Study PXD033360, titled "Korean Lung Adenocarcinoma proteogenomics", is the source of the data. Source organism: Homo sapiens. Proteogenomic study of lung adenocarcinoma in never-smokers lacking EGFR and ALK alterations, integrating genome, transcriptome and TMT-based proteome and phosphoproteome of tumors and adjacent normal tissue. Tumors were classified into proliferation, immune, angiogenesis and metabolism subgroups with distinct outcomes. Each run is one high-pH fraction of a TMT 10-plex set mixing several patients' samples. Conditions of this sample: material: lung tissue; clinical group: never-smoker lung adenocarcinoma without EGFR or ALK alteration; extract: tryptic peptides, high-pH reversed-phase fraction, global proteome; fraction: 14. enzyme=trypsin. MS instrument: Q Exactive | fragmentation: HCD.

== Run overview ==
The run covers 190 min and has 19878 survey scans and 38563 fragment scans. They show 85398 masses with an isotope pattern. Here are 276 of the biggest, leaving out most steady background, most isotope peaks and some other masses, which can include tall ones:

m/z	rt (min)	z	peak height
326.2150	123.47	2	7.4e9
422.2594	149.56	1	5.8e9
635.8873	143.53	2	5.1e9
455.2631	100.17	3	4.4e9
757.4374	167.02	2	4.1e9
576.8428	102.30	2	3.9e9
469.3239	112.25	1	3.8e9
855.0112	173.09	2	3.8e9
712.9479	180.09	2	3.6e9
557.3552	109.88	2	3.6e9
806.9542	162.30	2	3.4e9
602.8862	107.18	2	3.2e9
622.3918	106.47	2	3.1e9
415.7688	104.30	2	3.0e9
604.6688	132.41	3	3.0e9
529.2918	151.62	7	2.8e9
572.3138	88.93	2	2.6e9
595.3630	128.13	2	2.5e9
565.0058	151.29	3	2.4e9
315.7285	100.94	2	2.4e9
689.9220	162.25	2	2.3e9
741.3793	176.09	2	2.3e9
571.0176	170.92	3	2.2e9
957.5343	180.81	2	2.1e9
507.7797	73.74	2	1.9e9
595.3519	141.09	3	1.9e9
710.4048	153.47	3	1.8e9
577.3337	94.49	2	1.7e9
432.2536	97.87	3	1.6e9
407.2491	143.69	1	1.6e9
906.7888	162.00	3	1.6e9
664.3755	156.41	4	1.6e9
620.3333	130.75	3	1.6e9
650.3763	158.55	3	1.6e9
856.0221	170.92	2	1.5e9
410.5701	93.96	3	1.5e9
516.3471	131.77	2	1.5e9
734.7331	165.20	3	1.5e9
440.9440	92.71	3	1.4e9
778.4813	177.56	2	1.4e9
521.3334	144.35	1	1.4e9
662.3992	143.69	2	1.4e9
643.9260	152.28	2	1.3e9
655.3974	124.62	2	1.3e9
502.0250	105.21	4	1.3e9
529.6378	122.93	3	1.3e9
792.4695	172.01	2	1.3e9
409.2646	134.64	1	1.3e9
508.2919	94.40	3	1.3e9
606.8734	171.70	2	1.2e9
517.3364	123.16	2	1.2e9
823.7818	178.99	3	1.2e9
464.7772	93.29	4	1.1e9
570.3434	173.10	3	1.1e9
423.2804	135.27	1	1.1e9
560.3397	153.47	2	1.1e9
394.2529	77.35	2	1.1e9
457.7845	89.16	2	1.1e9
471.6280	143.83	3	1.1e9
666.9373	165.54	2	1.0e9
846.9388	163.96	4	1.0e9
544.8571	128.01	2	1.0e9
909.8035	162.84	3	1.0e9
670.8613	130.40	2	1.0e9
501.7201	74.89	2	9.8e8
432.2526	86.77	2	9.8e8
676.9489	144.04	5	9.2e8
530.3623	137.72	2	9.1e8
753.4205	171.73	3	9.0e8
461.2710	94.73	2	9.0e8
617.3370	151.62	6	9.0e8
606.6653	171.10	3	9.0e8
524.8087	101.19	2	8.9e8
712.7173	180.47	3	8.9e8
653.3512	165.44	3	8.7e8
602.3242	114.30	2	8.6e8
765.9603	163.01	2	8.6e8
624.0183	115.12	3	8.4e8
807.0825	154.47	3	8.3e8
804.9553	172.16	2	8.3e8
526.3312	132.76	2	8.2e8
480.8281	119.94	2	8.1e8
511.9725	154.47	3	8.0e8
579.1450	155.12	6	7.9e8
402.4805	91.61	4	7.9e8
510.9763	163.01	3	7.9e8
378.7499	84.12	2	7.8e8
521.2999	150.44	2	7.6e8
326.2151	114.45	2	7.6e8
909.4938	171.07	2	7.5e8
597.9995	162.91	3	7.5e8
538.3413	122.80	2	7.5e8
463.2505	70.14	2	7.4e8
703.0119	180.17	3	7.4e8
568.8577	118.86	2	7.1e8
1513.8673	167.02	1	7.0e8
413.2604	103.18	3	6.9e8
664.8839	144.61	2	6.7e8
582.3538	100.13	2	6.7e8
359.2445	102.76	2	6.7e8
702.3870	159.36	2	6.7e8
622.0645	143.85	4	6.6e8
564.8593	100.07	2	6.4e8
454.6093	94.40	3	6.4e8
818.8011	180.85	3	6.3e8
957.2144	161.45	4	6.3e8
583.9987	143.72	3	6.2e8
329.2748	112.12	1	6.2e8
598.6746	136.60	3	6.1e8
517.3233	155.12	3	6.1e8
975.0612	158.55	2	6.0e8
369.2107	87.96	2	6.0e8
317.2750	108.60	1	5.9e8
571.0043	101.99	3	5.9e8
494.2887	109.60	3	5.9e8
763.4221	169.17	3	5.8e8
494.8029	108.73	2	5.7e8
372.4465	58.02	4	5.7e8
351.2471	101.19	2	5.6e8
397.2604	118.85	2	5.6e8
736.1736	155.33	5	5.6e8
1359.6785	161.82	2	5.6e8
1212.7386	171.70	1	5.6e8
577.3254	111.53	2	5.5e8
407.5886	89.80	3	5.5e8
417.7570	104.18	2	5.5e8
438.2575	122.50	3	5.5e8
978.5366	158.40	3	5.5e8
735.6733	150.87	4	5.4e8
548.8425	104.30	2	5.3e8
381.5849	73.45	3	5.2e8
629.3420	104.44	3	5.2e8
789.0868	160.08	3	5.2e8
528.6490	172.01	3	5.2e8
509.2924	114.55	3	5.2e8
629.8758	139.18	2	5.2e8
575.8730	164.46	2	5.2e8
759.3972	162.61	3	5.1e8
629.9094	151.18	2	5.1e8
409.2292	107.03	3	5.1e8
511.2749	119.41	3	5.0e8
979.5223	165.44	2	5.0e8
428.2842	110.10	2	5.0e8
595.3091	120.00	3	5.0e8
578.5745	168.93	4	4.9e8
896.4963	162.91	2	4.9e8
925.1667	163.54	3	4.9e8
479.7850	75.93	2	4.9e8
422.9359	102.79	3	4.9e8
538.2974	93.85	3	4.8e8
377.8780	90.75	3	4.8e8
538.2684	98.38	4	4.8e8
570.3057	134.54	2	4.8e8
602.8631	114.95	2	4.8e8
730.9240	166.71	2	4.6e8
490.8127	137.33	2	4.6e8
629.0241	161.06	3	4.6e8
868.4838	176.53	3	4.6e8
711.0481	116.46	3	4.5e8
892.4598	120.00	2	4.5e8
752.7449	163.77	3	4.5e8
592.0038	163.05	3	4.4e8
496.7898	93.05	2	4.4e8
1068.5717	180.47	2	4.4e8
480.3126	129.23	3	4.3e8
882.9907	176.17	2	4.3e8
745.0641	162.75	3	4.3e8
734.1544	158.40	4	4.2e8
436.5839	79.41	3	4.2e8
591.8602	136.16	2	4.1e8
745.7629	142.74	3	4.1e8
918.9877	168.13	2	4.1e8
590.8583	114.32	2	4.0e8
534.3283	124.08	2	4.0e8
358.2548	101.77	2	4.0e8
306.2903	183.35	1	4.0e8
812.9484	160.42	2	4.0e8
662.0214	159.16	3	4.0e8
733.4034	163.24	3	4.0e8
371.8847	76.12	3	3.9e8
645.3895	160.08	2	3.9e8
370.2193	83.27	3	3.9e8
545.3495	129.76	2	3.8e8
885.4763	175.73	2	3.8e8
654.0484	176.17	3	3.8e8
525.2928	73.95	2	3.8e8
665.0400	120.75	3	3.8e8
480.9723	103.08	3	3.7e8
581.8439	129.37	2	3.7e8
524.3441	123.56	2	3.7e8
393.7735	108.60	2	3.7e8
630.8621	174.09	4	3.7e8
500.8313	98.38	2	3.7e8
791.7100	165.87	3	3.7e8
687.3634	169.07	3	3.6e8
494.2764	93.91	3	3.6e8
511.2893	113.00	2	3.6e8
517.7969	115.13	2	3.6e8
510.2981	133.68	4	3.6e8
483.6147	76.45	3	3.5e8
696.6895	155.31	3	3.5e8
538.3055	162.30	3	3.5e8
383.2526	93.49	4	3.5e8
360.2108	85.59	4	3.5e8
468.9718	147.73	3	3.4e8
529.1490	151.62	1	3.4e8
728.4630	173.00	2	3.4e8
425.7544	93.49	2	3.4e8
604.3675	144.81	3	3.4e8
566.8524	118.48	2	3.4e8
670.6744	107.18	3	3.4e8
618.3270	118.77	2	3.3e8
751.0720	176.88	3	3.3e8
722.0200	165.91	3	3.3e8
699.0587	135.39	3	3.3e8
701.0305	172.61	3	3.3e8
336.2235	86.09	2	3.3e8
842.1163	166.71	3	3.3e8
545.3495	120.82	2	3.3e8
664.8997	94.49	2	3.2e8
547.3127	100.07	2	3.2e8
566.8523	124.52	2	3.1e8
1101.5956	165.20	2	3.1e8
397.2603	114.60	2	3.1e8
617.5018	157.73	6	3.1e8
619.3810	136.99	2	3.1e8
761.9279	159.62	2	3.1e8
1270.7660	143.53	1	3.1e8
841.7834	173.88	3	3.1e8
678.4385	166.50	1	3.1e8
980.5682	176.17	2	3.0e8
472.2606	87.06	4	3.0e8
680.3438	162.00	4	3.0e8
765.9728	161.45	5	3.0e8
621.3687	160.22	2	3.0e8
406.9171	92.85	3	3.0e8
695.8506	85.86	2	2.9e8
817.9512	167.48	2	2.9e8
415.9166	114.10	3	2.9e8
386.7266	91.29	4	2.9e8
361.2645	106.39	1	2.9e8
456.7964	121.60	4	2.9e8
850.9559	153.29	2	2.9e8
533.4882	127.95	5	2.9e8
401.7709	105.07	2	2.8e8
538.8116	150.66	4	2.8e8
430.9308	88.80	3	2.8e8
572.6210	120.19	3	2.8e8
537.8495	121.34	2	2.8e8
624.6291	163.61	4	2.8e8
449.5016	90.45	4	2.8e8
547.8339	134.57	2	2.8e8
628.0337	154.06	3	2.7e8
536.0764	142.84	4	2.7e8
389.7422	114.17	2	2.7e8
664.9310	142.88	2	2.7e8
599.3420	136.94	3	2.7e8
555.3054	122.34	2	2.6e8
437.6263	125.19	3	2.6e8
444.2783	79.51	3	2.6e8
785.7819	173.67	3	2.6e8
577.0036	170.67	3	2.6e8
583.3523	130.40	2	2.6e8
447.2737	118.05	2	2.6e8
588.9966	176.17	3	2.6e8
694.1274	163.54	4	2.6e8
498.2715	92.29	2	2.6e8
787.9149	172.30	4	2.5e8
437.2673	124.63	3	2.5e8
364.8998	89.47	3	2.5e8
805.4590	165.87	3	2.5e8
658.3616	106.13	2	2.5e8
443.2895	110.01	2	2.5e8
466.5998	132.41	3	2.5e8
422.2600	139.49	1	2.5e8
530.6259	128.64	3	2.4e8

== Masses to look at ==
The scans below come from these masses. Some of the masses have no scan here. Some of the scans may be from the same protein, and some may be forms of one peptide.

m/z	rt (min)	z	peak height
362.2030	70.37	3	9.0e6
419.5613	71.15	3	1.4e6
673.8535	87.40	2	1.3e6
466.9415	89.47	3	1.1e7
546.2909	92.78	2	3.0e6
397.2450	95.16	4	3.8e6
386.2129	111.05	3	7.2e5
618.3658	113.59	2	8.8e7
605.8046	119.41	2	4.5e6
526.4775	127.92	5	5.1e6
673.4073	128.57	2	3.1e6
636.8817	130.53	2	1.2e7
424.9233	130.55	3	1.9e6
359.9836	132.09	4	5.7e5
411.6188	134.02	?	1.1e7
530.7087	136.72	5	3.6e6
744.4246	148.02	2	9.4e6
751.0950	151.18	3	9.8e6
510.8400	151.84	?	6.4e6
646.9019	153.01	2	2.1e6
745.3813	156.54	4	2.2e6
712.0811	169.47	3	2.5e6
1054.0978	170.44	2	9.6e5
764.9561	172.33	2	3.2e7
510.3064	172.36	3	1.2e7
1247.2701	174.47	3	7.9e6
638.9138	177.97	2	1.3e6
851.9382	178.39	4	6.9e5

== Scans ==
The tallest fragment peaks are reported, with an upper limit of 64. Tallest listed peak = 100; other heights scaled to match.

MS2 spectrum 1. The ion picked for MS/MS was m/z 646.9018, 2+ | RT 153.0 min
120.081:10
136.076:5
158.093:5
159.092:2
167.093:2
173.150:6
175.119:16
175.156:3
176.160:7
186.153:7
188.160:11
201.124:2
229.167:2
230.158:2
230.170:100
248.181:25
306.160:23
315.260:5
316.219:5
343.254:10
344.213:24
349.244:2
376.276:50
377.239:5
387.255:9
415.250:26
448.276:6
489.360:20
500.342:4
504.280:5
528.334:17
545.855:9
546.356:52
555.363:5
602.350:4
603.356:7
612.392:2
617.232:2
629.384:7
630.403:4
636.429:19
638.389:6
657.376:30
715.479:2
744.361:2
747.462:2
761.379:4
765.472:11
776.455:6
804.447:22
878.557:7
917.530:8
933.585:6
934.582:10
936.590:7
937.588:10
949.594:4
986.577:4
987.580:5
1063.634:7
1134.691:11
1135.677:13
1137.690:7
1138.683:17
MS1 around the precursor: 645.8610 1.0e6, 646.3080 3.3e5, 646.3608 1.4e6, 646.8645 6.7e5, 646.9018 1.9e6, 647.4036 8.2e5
Rank 1: (+229.16)-NALEFIK(+229.16) 0.99
Explained peaks:
  120.081 F immonium
  230.170 cleaved tag
  316.219 a1
  344.213 b1
  376.276 y1
  387.255 a2
  415.250 b2
  489.360 y2
  500.342 a3
  528.334 b3
  629.384 a4
  636.429 y3
  638.389 precursor-17^2
  657.376 b4
  747.462 y4-18
  765.472 y4
  776.455 a5
  804.447 b5
  878.557 y5
  917.530 b6
  949.594 y6

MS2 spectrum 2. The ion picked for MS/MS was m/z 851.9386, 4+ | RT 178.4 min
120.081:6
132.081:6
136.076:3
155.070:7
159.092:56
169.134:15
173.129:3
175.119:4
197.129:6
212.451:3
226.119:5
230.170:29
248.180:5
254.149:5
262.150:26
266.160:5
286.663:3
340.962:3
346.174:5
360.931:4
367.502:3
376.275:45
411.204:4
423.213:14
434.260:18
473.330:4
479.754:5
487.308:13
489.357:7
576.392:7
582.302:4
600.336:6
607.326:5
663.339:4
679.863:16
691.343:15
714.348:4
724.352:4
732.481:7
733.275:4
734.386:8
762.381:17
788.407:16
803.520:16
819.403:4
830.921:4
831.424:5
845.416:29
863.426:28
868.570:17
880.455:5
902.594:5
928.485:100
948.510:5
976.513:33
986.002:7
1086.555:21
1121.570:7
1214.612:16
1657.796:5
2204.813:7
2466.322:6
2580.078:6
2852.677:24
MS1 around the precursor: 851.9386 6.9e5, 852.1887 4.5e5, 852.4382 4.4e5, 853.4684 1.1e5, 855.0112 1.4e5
Rank 1: (+229.16)-FGPC(+57.02)ATLWASLDPVSVDTARLEHLFESR selected as M+1 0.90
Explained peaks:
  120.081 F immonium
  159.092 W immonium
  169.134 PV-28 internal
  175.119 y1
  197.129 PV internal
  230.170 cleaved tag
  262.150 y2
  434.260 b2
  679.863 y11^2
  691.343 b4
  734.386 a5
  762.381 b5
  788.407 y6
  845.416 b6-18
  863.426 b6
  928.485 y16^2
  976.513 b7
  986.002 y17^2
  1121.570 y20^2
  1214.612 y21^2

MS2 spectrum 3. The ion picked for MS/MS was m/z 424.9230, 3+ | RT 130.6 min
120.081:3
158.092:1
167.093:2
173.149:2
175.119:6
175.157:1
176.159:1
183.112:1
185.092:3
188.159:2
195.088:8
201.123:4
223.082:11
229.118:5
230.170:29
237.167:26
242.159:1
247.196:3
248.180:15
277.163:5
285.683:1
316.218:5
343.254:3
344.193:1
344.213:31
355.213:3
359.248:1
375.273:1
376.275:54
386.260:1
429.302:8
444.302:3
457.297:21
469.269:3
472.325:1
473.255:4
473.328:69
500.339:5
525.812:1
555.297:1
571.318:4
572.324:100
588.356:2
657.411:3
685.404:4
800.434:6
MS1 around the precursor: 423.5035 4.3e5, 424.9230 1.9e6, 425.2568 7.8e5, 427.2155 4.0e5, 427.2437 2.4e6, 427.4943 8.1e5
Rank 1: (+229.16)-NLDIDPK(+229.16) 0.99
Explained peaks:
  201.123 LD-28 internal
  229.118 LD internal
  230.170 cleaved tag
  237.167 y2^2
  316.218 a1
  344.213 b1
  359.248 y1-17
  376.275 y1
  429.302 a2
  457.297 b2
  473.328 y2
  555.297 b3-17
  572.324 b3
  588.356 y3
  657.411 a4
  685.404 b4
  800.434 b5

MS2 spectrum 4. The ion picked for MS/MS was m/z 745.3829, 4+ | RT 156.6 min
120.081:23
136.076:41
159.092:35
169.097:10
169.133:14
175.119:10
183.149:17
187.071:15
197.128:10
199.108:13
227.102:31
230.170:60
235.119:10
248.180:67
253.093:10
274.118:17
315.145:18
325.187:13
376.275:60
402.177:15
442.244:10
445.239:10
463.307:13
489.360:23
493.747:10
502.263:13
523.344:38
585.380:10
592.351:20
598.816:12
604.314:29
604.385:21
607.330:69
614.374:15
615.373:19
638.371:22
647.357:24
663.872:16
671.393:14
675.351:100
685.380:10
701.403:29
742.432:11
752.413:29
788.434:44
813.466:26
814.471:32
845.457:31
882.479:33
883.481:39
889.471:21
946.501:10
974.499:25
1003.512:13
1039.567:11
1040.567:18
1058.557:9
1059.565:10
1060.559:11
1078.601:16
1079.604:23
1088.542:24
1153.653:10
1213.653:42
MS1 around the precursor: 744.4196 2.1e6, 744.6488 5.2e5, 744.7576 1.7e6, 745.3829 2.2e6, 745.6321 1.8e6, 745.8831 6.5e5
Rank 1: (+229.16)-SETGALGENYSWQIPINHNDFK(+229.16) 0.99
Explained peaks:
  120.081 F immonium
  136.076 Y immonium
  159.092 W immonium
  187.071 GE internal
  230.170 cleaved tag
  274.118 SW internal
  315.145 WQ internal
  325.187 PIN internal
  376.275 y1
  402.177 SWQ internal
  445.239 y5^2
  493.747 y6-17^2
  502.263 y6^2
  523.344 y2
  598.816 y8-17^2
  604.314 b4
  607.330 y8^2
  638.371 y3
  647.357 a5
  663.872 y9^2
  675.351 b5
  752.413 y4
  788.434 b6
  845.457 b7
  889.471 y5
  946.501 a8
  974.499 b8
  1003.512 y6
  1088.542 b9
  1213.653 y8

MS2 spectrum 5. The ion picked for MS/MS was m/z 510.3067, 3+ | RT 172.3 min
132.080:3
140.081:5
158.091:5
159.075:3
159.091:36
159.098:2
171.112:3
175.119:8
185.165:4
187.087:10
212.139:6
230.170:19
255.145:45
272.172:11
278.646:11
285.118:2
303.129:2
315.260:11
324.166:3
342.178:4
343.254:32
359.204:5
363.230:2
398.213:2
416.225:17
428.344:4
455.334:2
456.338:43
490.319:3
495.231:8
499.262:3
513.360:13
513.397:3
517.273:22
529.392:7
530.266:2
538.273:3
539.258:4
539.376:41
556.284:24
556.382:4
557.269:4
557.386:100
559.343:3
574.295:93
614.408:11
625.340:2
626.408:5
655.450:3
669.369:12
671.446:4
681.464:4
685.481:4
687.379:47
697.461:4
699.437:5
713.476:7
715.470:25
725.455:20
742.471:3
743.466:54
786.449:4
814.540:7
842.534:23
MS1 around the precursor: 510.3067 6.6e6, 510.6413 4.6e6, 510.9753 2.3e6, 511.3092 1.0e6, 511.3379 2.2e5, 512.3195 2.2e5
Rank 1: (+229.16)-LLTWVIGTGSPR 0.99
Explained peaks:
  158.091 y1-17
  159.075 GT internal
  159.091 W immonium
  171.112 IG internal
  175.119 y1
  230.170 cleaved tag
  255.145 y2-17
  272.172 y2
  278.646 y6-18^2
  303.129 GTGS internal
  315.260 a1
  342.178 y3-17
  343.254 b1
  359.204 y3
  398.213 y4-18
  416.225 y4
  428.344 a2
  456.338 b2
  499.262 y5-18
  517.273 y5
  529.392 a3
  539.376 b3-18
  556.284 y6-18
  557.269 y6-17
  557.386 b3
  574.295 y6
  669.369 y7-18
  687.379 y7
  715.470 a4
  725.455 b4-18
  743.466 b4
  786.449 y8
  814.540 a5
  842.534 b5

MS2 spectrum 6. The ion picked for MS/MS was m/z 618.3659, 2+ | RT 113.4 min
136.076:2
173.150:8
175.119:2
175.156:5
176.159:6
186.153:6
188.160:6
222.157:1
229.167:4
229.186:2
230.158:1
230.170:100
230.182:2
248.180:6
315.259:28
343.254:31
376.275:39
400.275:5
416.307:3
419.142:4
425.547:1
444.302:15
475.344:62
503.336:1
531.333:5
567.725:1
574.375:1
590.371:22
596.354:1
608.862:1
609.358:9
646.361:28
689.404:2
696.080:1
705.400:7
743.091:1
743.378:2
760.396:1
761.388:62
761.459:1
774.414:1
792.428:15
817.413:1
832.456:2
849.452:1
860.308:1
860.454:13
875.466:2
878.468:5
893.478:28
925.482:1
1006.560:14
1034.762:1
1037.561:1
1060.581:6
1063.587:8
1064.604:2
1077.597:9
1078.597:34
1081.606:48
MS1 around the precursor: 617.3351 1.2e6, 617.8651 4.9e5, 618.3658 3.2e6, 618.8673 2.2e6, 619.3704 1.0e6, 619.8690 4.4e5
Rank 1: (+229.16)-LTSDDVK(+229.16) 0.99
Explained peaks:
  230.170 cleaved tag
  315.259 a1
  343.254 b1
  376.275 y1
  416.307 a2
  419.142 TSDD internal
  444.302 b2
  475.344 y2
  503.336 a3
  531.333 b3
  590.371 y3
  609.358 precursor-18^2
  646.361 b4
  705.400 y4
  743.378 b5-18
  761.388 b5
  774.414 y5-18
  792.428 y5
  832.456 a6
  860.454 b6
  875.466 y6-18
  893.478 y6

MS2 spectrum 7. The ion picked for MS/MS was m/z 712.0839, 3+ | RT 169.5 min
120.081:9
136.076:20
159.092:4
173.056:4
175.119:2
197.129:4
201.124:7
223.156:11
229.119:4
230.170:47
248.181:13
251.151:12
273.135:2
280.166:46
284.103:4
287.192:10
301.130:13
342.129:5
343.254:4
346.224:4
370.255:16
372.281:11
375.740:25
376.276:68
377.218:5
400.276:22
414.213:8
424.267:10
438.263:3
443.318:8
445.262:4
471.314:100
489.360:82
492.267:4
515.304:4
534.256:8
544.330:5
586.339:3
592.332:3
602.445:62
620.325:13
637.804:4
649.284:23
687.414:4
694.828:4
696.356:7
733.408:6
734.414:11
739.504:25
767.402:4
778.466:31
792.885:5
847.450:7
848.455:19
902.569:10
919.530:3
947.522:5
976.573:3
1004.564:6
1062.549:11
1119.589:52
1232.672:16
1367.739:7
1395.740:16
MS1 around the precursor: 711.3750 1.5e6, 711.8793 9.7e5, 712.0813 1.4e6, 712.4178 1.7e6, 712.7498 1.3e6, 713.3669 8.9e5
Rank 1: (+229.16)-GLAPD(-18.01)LPEDLYHLIK(+229.16) 0.85
Explained peaks:
  136.076 Y immonium
  201.124 DL-28 internal
  223.156 HL-28 internal
  229.119 DL internal
  230.170 cleaved tag
  251.151 HL internal
  273.135 YH-28 internal
  287.192 b1
  301.130 YH internal
  342.129 PED internal
  370.255 y4^2
  372.281 a2
  376.276 y1
  400.276 b2
  414.213 LYH internal
  443.318 a3
  471.314 b3
  489.360 y2
  534.256 PD(-18.01)LPE internal
  602.445 y3
  649.284 PD(-18.01)LPED internal
  739.504 y4
  778.466 b6
  902.569 y5
  976.573 a8
  1004.564 b8
  1119.589 b9
  1232.672 b10
  1367.739 a11
  1395.740 b11

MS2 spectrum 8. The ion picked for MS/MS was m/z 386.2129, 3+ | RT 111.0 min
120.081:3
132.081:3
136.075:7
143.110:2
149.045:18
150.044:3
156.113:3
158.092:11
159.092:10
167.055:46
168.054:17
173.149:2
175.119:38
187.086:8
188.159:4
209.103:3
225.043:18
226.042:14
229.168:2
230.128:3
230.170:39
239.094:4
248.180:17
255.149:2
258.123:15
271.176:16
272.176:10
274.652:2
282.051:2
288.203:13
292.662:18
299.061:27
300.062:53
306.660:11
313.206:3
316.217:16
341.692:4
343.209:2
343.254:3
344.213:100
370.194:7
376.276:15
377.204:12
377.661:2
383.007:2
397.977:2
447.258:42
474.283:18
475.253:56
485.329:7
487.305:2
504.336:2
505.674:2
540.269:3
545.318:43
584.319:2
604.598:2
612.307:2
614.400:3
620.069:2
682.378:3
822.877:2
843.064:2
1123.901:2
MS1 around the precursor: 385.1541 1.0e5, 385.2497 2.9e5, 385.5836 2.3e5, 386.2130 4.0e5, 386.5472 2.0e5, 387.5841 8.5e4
Rank 1: (+229.16)-NMHAWLR 0.99
Explained peaks:
  158.092 y1-17
  159.092 W immonium
  175.119 y1
  209.103 HA internal
  230.128 AW-28 internal
  230.170 cleaved tag
  258.123 AW internal
  271.176 y2-17
  288.203 y2
  306.660 b3^2
  316.217 a1
  341.692 y5^2
  344.213 b1
  447.258 a2
  474.283 y3
  475.253 b2
  545.318 y4
  584.319 a3
  612.307 b3
  682.378 y5

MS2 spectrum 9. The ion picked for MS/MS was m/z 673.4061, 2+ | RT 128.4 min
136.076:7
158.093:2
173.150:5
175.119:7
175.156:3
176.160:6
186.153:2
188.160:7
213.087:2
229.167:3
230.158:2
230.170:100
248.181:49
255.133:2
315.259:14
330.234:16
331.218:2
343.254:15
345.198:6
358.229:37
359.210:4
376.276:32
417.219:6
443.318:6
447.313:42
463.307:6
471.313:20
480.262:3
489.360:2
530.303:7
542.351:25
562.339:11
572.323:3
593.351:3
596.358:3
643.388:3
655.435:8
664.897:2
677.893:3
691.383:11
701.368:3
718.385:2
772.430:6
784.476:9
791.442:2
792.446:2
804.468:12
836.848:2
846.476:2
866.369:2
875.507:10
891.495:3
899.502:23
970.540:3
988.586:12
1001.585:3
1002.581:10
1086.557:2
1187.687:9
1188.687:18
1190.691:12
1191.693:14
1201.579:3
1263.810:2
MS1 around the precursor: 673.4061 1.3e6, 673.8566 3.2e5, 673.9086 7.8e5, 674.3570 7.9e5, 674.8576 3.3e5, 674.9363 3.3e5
Rank 1: (+229.16)-QLALEDAK(+229.16) 0.99
Explained peaks:
  230.170 cleaved tag
  330.234 a1
  358.229 b1
  376.276 y1
  443.318 a2
  447.313 y2
  471.313 b2
  542.351 b3
  562.339 y3
  655.435 b4
  664.897 precursor-17^2
  691.383 y4
  784.476 b5
  804.468 y5
  875.507 y6
  899.502 b6
  970.540 b7
  988.586 y7

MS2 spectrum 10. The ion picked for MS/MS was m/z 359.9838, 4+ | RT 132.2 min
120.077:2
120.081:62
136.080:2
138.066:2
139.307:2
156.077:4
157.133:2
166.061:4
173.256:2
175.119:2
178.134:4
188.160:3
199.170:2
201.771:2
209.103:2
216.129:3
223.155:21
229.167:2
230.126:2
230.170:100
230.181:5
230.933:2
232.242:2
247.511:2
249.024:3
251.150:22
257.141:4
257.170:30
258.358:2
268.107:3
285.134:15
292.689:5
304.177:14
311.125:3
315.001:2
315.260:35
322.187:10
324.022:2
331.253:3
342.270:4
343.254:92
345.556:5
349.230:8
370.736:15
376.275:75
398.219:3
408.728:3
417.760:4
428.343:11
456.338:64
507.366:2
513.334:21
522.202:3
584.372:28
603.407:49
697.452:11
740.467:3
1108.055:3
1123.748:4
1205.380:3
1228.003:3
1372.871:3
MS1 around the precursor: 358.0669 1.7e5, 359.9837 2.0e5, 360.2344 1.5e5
Rank 1: (+229.16)-LLFHLAHK(+229.16) 0.99
Explained peaks:
  120.081 F immonium
  209.103 AH internal
  223.155 HL-28 internal
  230.170 cleaved tag
  251.150 HL internal
  257.141 FH-28 internal
  257.170 y2^2
  285.134 FH internal
  292.689 y3^2
  315.260 a1
  322.187 HLA internal
  343.254 b1
  349.230 y4^2
  370.736 b4^2
  376.275 y1
  398.219 LFH internal
  417.760 y5^2
  428.343 a2
  456.338 b2
  513.334 y2
  584.372 y3
  603.407 b3
  697.452 y4
  740.467 b4

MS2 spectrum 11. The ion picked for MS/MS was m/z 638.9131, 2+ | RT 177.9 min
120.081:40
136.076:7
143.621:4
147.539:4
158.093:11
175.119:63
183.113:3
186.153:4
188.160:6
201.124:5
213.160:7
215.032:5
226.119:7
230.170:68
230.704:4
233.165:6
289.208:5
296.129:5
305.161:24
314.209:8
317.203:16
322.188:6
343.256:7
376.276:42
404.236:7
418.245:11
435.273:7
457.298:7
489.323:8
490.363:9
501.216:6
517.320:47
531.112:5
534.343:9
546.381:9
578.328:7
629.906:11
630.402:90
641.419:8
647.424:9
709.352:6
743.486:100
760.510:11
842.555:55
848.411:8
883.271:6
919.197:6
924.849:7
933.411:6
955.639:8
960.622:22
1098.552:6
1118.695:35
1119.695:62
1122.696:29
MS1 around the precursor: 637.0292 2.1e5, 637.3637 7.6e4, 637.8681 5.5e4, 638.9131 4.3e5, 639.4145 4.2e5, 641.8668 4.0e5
Rank 1: (+229.16)-SSLLLVLFR 0.99
Explained peaks:
  120.081 F immonium
  158.093 y1-17
  175.119 y1
  183.113 SL-18 internal
  201.124 SL internal
  213.160 LV internal
  230.170 cleaved tag
  289.208 a1
  305.161 y2-17
  314.209 SLL internal
  317.203 b1
  322.188 y2
  404.236 b2
  418.245 y3-17
  435.273 y3
  489.323 a3
  517.320 b3
  534.343 y4
  629.906 precursor-18^2
  630.402 b4
  647.424 y5
  743.486 b5
  760.510 y6
  842.555 b6
  955.639 b7
  960.622 y8

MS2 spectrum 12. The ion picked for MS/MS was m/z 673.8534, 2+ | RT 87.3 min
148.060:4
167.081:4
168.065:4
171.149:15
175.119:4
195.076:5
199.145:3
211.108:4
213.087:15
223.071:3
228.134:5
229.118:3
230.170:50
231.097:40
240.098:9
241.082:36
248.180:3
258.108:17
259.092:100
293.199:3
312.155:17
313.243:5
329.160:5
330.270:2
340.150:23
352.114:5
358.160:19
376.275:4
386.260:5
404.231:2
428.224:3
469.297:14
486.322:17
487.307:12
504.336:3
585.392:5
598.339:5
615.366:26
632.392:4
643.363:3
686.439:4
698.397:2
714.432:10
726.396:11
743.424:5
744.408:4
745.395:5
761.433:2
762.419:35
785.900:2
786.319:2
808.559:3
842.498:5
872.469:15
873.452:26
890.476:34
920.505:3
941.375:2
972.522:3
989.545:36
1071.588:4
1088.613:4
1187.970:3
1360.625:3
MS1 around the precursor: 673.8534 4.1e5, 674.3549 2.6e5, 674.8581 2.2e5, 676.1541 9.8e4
Rank 1: EEVVQK(+229.16)EQE 0.80; or EEVVQEK(+229.16)QE 0.15
Two adjacent residues could be the other way round.
Explained peaks, taking the likeliest candidate:
  148.060 y1
  171.149 VV-28 internal
  199.145 VV internal
  211.108 EV-18 internal
  228.134 VQ internal
  229.118 EV internal
  230.170 cleaved tag
  231.097 a2
  241.082 b2-18
  258.108 y2-18
  259.092 b2
  340.150 b3-18
  358.160 b3
  469.297 K(+229.16)E-18 internal
  486.322 QK(+229.16) internal
  487.307 K(+229.16)E internal
  585.392 VQK(+229.16) internal
  615.366 QK(+229.16)E internal
  714.432 VQK(+229.16)E internal
  743.424 QK(+229.16)EQ internal
  744.408 y4-18
  745.395 y4-17
  762.419 y4
  872.469 y5-18
  873.452 y5-17
  890.476 y5
  972.522 y6-17
  989.545 y6
  1071.588 b7
  1088.613 y7

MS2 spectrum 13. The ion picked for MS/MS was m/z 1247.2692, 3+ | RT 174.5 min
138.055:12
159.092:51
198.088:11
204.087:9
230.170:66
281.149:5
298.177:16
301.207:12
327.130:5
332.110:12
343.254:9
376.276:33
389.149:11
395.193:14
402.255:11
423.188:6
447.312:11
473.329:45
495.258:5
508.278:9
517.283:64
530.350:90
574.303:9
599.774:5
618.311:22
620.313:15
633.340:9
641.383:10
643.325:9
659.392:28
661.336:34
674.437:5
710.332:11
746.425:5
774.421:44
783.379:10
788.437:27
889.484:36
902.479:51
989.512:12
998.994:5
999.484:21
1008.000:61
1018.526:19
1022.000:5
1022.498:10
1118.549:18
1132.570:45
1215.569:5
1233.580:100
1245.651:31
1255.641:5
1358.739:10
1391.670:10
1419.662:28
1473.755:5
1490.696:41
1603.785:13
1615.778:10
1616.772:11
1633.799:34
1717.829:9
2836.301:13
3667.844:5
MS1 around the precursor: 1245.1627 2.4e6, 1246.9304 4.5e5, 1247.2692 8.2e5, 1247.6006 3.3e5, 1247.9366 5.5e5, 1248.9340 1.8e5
Rank 1: (+229.16)-ATDGSLQSEDWALNM(+15.99)EIC(+57.02)DIINETEEGPK(+229.16) 0.90
Explained peaks:
  159.092 W immonium
  230.170 cleaved tag
  301.207 b1
  332.110 SED internal
  376.276 y1
  389.149 IC(+57.02)D internal
  402.255 b2
  473.329 y2
  517.283 b3
  530.350 y3
  574.303 b4
  633.340 a5
  641.383 y4-18
  643.325 b5-18
  659.392 y4
  661.336 b5
  746.425 a6
  774.421 b6
  788.437 y5
  889.484 y6
  902.479 b7
  989.512 b8
  1018.526 y7
  1118.549 b9
  1132.570 y8
  1215.569 b10-18
  1233.580 b10
  1245.651 y9
  1358.739 y10
  1391.670 a11
  1419.662 b11
  1473.755 y11
  1490.696 b12
  1603.785 b13
  1615.778 y12-18
  1616.772 y12-17
  1633.799 y12
  1717.829 b14

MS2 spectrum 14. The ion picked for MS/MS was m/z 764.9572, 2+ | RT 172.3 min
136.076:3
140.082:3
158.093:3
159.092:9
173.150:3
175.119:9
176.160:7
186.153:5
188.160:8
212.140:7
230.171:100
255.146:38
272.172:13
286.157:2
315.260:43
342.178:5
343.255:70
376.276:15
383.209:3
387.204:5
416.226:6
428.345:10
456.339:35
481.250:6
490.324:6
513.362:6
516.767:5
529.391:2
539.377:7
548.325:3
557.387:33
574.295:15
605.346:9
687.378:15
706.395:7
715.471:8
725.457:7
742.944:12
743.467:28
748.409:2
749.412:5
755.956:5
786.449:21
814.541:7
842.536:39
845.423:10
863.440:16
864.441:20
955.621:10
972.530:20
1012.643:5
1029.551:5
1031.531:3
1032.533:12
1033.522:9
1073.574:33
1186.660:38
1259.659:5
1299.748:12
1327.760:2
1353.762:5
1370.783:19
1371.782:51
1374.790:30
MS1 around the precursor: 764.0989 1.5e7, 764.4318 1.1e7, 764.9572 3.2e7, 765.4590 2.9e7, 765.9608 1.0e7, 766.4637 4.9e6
The same neutral mass as scan 5, in a different charge state and at about the same time. The peaks in common include that scan's b4, b5, y1, y2, y4, y6, y7 and y8.
Rank 1: (+229.16)-LLTWVIGTGSPR 0.99
Explained peaks:
  158.093 y1-17
  159.092 W immonium
  175.119 y1
  230.171 cleaved tag
  255.146 y2-17
  272.172 y2
  286.157 WV internal
  315.260 a1
  342.178 y3-17
  343.255 b1
  387.204 TWV internal
  416.226 y4
  428.345 a2
  456.339 b2
  529.391 a3
  539.377 b3-18
  557.387 b3
  574.295 y6
  687.378 y7
  715.471 a4
  725.457 b4-18
  743.467 b4
  755.956 precursor-18^2
  786.449 y8
  814.541 a5
  842.536 b5
  955.621 b6
  972.530 y9
  1012.643 b7
  1073.574 y10
  1186.660 y11

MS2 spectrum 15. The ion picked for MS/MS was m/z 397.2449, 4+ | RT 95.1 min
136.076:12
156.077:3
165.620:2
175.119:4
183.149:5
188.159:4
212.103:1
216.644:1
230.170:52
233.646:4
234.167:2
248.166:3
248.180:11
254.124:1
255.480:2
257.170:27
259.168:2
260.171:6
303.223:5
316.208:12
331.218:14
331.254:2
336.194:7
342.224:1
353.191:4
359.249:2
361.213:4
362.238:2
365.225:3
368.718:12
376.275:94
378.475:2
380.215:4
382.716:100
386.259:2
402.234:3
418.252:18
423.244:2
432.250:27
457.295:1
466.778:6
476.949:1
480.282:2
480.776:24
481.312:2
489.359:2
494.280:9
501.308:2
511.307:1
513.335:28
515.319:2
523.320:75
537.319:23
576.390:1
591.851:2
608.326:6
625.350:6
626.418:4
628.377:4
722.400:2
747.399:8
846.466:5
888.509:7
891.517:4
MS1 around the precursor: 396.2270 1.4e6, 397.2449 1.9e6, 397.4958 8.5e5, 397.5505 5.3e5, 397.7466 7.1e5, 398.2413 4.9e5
Rank 1: (+229.16)-TYNRVPLHK(+229.16) 0.99
Explained peaks:
  136.076 Y immonium
  230.170 cleaved tag
  257.170 y2^2
  303.223 a1
  331.218 b1
  359.249 y1-17
  362.238 y4^2
  376.275 y1
  382.716 b4^2
  423.244 b5-18^2
  432.250 b5^2
  480.776 b6^2
  481.312 y6-17^2
  494.280 b2
  513.335 y2
  537.319 b7^2
  608.326 b3
  626.418 y3
  628.377 y8^2
  747.399 b4-17
  846.466 b5-17

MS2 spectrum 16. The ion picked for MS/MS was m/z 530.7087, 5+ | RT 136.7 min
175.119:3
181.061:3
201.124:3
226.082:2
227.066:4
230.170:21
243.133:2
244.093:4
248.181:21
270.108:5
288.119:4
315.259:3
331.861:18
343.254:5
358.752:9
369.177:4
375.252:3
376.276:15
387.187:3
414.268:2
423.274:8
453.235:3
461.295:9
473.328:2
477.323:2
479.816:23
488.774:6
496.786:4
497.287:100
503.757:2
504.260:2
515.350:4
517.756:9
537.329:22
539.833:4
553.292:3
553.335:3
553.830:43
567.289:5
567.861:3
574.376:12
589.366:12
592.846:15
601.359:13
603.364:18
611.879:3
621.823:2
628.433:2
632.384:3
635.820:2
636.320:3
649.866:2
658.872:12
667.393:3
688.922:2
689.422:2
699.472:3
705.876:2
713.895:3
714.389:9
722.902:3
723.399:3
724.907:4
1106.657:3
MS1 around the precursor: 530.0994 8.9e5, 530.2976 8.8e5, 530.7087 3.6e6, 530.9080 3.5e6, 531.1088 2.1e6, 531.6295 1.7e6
Rank 1: (+229.16)-IHLREDLVQDQDLEAIRK(+229.16) 0.99
Explained peaks:
  230.170 cleaved tag
  243.133 LE internal
  244.093 QD internal
  315.259 a1
  331.861 b6^3
  343.254 b1
  358.752 y4^2
  375.252 b4^2
  376.276 y1
  414.268 y5-18^2
  423.274 y5^2
  479.816 y6^2
  488.774 b6-17^2
  497.287 b6^2
  515.350 y2-17
  537.329 y7^2
  553.830 b7^2
  592.846 y8-17^2
  601.359 y8^2
  603.364 b8^2
  628.433 y3-17
  649.866 y9-18^2
  658.872 y9^2
  667.393 b9^2
  699.472 y4-17
  713.895 y10-18^2
  714.389 y10-17^2
  722.902 y10^2
  723.399 y10^2+i
  724.907 b10^2
  1106.657 b7

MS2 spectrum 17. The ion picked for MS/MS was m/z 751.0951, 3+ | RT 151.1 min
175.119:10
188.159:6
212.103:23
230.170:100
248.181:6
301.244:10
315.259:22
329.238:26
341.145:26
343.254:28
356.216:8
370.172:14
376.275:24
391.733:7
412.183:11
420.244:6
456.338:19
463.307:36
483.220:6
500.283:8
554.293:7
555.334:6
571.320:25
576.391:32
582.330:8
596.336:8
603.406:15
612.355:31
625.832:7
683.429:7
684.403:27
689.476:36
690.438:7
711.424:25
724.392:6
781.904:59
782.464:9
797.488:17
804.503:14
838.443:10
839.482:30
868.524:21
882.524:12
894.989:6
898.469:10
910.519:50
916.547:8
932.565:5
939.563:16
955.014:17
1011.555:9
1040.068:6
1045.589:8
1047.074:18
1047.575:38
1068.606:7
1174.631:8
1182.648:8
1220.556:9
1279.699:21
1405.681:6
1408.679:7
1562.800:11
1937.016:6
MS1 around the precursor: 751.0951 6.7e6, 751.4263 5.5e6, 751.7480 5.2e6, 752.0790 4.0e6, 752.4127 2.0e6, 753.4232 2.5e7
Rank 1: (+229.16)-ILFSSREEQQDILSK(+229.16) 0.99
Explained peaks:
  230.170 cleaved tag
  315.259 a1
  343.254 b1
  376.275 y1
  456.338 b2
  463.307 y2
  576.391 y3
  596.336 b8^2
  603.406 b3
  689.476 y4
  690.438 b4
  724.392 b10^2
  781.904 b11^2
  804.503 y5
  838.443 b12^2
  894.989 b13^2
  898.469 y13^2
  916.547 b6-17
  932.565 y6
  955.014 y14^2
  1045.589 b7-17
  1174.631 b8-17
  1562.800 b11

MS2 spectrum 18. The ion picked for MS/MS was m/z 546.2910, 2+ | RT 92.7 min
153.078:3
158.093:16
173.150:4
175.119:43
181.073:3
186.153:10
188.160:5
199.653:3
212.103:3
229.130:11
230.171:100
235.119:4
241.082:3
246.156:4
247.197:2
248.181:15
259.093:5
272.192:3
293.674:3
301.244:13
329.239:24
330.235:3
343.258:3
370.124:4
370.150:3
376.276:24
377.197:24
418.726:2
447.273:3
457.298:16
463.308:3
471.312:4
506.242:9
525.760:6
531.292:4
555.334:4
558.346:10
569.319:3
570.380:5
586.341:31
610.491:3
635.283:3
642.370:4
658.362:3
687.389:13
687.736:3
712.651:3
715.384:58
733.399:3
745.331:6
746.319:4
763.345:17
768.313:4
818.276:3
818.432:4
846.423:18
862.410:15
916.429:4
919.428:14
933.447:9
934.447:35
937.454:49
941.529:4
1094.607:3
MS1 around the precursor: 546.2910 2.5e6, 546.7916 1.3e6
Rank 1: (+229.16)-VQEEMAR 0.99
Explained peaks:
  158.093 y1-17
  175.119 y1
  229.130 y2-17
  230.171 cleaved tag
  241.082 EE-18 internal
  246.156 y2
  259.093 EE internal
  301.244 a1
  329.239 b1
  377.197 y3
  457.298 b2
  506.242 y4
  558.346 a3
  569.319 b3-17
  586.341 b3
  635.283 y5
  687.389 a4
  715.384 b4
  745.331 y6-18
  746.319 y6-17
  763.345 y6
  818.432 a5
  846.423 b5

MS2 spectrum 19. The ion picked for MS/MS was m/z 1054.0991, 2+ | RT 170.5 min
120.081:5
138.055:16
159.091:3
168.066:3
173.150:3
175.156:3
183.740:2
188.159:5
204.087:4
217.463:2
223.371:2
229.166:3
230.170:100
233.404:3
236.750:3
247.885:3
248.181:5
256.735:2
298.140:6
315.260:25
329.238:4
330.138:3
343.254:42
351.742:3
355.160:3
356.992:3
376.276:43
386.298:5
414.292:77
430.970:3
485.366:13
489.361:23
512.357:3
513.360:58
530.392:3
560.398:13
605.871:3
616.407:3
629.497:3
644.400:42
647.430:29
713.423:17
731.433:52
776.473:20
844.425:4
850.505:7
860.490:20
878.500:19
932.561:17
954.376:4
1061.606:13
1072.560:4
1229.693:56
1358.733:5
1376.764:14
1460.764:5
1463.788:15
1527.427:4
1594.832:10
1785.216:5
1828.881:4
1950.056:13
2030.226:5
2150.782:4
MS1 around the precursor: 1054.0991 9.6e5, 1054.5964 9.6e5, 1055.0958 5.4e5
Rank 1: (+229.16)-IAVMSFPAEGVESALK(+229.16) 0.99
Explained peaks:
  120.081 F immonium
  230.170 cleaved tag
  298.140 PAE internal
  315.260 a1
  343.254 b1
  355.160 PAEG internal
  376.276 y1
  386.298 a2
  414.292 b2
  485.366 a3
  489.361 y2
  513.360 b3
  560.398 y3
  616.407 a4
  644.400 b4
  647.430 y4
  713.423 b5-18
  731.433 b5
  776.473 y5
  850.505 a6
  860.490 b6-18
  878.500 b6
  932.561 y7
  1061.606 y8
  1229.693 y10
  1376.764 y11
  1460.764 b12
  1463.788 y12
  1594.832 y13

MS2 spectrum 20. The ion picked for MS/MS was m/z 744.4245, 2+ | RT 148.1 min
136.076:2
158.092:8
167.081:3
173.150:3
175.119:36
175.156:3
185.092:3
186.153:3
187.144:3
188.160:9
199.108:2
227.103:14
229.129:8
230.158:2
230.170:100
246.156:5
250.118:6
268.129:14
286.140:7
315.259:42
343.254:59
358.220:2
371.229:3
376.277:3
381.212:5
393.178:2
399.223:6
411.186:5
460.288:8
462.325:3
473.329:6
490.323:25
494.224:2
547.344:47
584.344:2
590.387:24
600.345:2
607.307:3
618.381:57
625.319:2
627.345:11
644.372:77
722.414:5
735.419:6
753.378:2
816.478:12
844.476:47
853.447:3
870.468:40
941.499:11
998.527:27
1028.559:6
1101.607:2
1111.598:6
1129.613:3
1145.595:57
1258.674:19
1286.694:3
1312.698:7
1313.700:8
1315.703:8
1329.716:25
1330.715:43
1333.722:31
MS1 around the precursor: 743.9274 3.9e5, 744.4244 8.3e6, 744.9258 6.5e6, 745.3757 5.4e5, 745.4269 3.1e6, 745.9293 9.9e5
Rank 1: (+229.16)-LFGAPEPSTIAR 0.99
Explained peaks:
  158.092 y1-17
  167.081 PS-18 internal
  175.119 y1
  185.092 PS internal
  199.108 PE-28 internal
  227.103 PE internal
  229.129 y2-17
  230.170 cleaved tag
  246.156 y2
  268.129 PST-18 internal
  286.140 PST internal
  315.259 a1
  343.254 b1
  399.223 PSTI internal
  411.186 PEPS internal
  460.288 y4
  462.325 a2
  490.323 b2
  547.344 b3
  590.387 a4
  618.381 b4
  625.319 PEPSTI internal
  627.345 y6-17
  644.372 y6
  735.419 precursor-18^2
  816.478 a6
  844.476 b6
  853.447 y8-17
  870.468 y8
  941.499 y9
  998.527 y10
  1028.559 b8
  1101.607 a9
  1111.598 b9-18
  1129.613 b9
  1145.595 y11

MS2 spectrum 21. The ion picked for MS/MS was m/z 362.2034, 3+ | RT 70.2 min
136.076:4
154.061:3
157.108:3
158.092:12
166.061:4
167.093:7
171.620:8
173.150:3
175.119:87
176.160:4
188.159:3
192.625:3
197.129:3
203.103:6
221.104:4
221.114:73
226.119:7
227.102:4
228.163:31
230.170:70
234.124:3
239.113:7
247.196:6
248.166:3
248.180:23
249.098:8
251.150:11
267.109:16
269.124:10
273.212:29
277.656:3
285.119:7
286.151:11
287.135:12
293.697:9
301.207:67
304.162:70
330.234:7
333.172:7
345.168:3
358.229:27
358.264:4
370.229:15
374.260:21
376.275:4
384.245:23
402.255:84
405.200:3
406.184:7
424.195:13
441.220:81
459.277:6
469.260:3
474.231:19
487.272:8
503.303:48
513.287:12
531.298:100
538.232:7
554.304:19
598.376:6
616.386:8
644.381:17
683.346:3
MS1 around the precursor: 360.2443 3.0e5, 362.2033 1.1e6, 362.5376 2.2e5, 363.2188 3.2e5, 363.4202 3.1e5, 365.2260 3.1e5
Rank 1: no confident match

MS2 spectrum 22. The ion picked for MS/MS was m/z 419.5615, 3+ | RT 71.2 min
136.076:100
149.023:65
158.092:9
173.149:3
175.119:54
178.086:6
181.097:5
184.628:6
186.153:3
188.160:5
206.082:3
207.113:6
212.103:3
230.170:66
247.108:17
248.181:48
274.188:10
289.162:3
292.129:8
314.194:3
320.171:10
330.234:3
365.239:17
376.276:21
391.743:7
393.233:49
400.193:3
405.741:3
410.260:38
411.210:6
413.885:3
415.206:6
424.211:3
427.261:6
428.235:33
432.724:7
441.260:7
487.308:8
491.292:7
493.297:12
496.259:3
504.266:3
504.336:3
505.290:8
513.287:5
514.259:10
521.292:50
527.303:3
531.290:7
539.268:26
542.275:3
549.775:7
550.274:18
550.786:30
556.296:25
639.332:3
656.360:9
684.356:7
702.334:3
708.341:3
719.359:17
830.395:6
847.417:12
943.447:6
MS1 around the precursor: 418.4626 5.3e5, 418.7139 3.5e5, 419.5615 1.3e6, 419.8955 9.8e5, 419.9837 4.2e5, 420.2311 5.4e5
Rank 1: (+229.16)-YQYQNRR 0.95
Explained peaks:
  136.076 Y immonium
  158.092 y1-17
  175.119 y1
  230.170 cleaved tag
  292.129 QY internal
  314.194 y2-17
  365.239 a1
  393.233 b1
  413.885 precursor-17^3
  424.211 y6-17^2
  428.235 y3-17
  432.724 y6^2
  493.297 a2
  504.266 b2-17
  521.292 b2
  556.296 y4-17
  656.360 a3
  684.356 b3
  719.359 y5-17
  847.417 y6-17

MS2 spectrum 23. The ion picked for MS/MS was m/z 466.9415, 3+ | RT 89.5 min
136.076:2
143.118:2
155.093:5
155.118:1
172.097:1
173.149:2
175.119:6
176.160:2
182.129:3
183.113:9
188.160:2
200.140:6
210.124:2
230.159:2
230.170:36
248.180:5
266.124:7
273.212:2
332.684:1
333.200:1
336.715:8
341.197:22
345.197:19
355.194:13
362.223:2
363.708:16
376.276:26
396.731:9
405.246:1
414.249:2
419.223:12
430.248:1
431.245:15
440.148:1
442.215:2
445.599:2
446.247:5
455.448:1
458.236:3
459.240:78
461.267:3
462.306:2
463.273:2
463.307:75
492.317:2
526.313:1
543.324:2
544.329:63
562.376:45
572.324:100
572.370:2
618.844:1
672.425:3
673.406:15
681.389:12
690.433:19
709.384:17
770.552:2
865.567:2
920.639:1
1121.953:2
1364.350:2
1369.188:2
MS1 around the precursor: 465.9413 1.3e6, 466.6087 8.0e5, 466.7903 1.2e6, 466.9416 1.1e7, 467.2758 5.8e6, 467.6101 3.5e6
Rank 1: (+229.16)-DNLHQVSK(+229.16) 0.99
Explained peaks:
  230.170 cleaved tag
  266.124 HQ internal
  336.715 y4-18^2
  345.197 b1
  355.194 b4^2
  376.276 y1
  405.246 y5-18^2
  414.249 y5^2
  419.223 b5^2
  431.245 a2
  442.215 b2-17
  459.240 b2
  461.267 precursor-17^3
  463.307 y2
  544.329 a3
  562.376 y3
  572.324 b3
  672.425 y4-18
  673.406 y4-17
  681.389 a4
  690.433 y4
  709.384 b4

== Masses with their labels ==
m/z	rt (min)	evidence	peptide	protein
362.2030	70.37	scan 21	unknown	-
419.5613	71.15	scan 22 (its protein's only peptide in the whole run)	(+229.16)-YQYQNRR	PDCD10 (rests on one peptide)
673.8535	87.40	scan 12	EEVVQK(+229.16)EQE (uncertain)	EIF4H, if the peptide is right
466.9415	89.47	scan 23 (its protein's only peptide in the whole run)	(+229.16)-DNLHQVSK(+229.16)	MRTO4 (rests on one peptide)
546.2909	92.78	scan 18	(+229.16)-VQEEMAR	PARP9
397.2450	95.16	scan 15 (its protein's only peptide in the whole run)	(+229.16)-TYNRVPLHK(+229.16)	FAM162A (rests on one peptide)
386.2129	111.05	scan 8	(+229.16)-NMHAWLR	GAK
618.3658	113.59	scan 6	(+229.16)-LTSDDVK(+229.16)	RPS13 (or a close relative)
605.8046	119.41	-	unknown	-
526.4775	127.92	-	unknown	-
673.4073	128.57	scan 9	(+229.16)-QLALEDAK(+229.16)	LARP1
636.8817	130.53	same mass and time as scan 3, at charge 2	(+229.16)-NLDIDPK(+229.16)	LARP1
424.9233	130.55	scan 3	(+229.16)-NLDIDPK(+229.16)	LARP1
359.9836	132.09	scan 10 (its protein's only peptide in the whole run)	(+229.16)-LLFHLAHK(+229.16)	IFT56 (rests on one peptide)
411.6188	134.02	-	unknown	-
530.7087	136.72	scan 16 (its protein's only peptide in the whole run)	(+229.16)-IHLREDLVQDQDLEAIRK(+229.16)	ZER1 (rests on one peptide)
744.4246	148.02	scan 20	(+229.16)-LFGAPEPSTIAR	LARP1
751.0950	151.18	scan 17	(+229.16)-ILFSSREEQQDILSK(+229.16)	GAK
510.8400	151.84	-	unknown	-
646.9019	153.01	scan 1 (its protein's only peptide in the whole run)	(+229.16)-NALEFIK(+229.16)	CLEC12A (rests on one peptide)
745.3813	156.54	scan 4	(+229.16)-SETGALGENYSWQIPINHNDFK(+229.16)	PARP9
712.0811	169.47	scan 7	(+229.16)-GLAPD(-18.01)LPEDLYHLIK(+229.16)	RPS13
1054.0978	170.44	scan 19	(+229.16)-IAVMSFPAEGVESALK(+229.16)	GAK
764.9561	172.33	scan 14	(+229.16)-LLTWVIGTGSPR	GCN1
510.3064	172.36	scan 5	(+229.16)-LLTWVIGTGSPR	GCN1
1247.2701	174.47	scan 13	(+229.16)-ATDGSLQSEDWALNM(+15.99)EIC(+57.02)DIINETEEGPK(+229.16)	TOM1
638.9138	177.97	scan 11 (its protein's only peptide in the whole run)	(+229.16)-SSLLLVLFR	ABCC10 (rests on one peptide)
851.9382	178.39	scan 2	(+229.16)-FGPC(+57.02)ATLWASLDPVSVDTARLEHLFESR selected as M+1	FHOD1

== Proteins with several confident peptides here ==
- Scans 3, 9 and 20: 3 peptides of La-related protein 1 (LARP1, Q6PKG0). These scans cover residues 754-765, 937-944 and 1004-1010 of its 1096 residues.
- Scans 4 and 18: 2 peptides of Protein mono-ADP-ribosyltransferase PARP9 (PARP9, Q8IXQ6). These scans cover residues 51-72 and 607-613 of its 854 residues.
- Scans 6 and 7: 2 peptides of Small ribosomal subunit protein uS15 (RPS13, P62277). These scans cover residues 28-34 and 79-93 of its 151 residues. 1 of the peptides could also come from a close relative.
- Scans 8, 17 and 19: 3 peptides of Cyclin-G-associated kinase (GAK, O14976). These scans cover residues 417-432, 491-497 and 734-748 of its 1311 residues.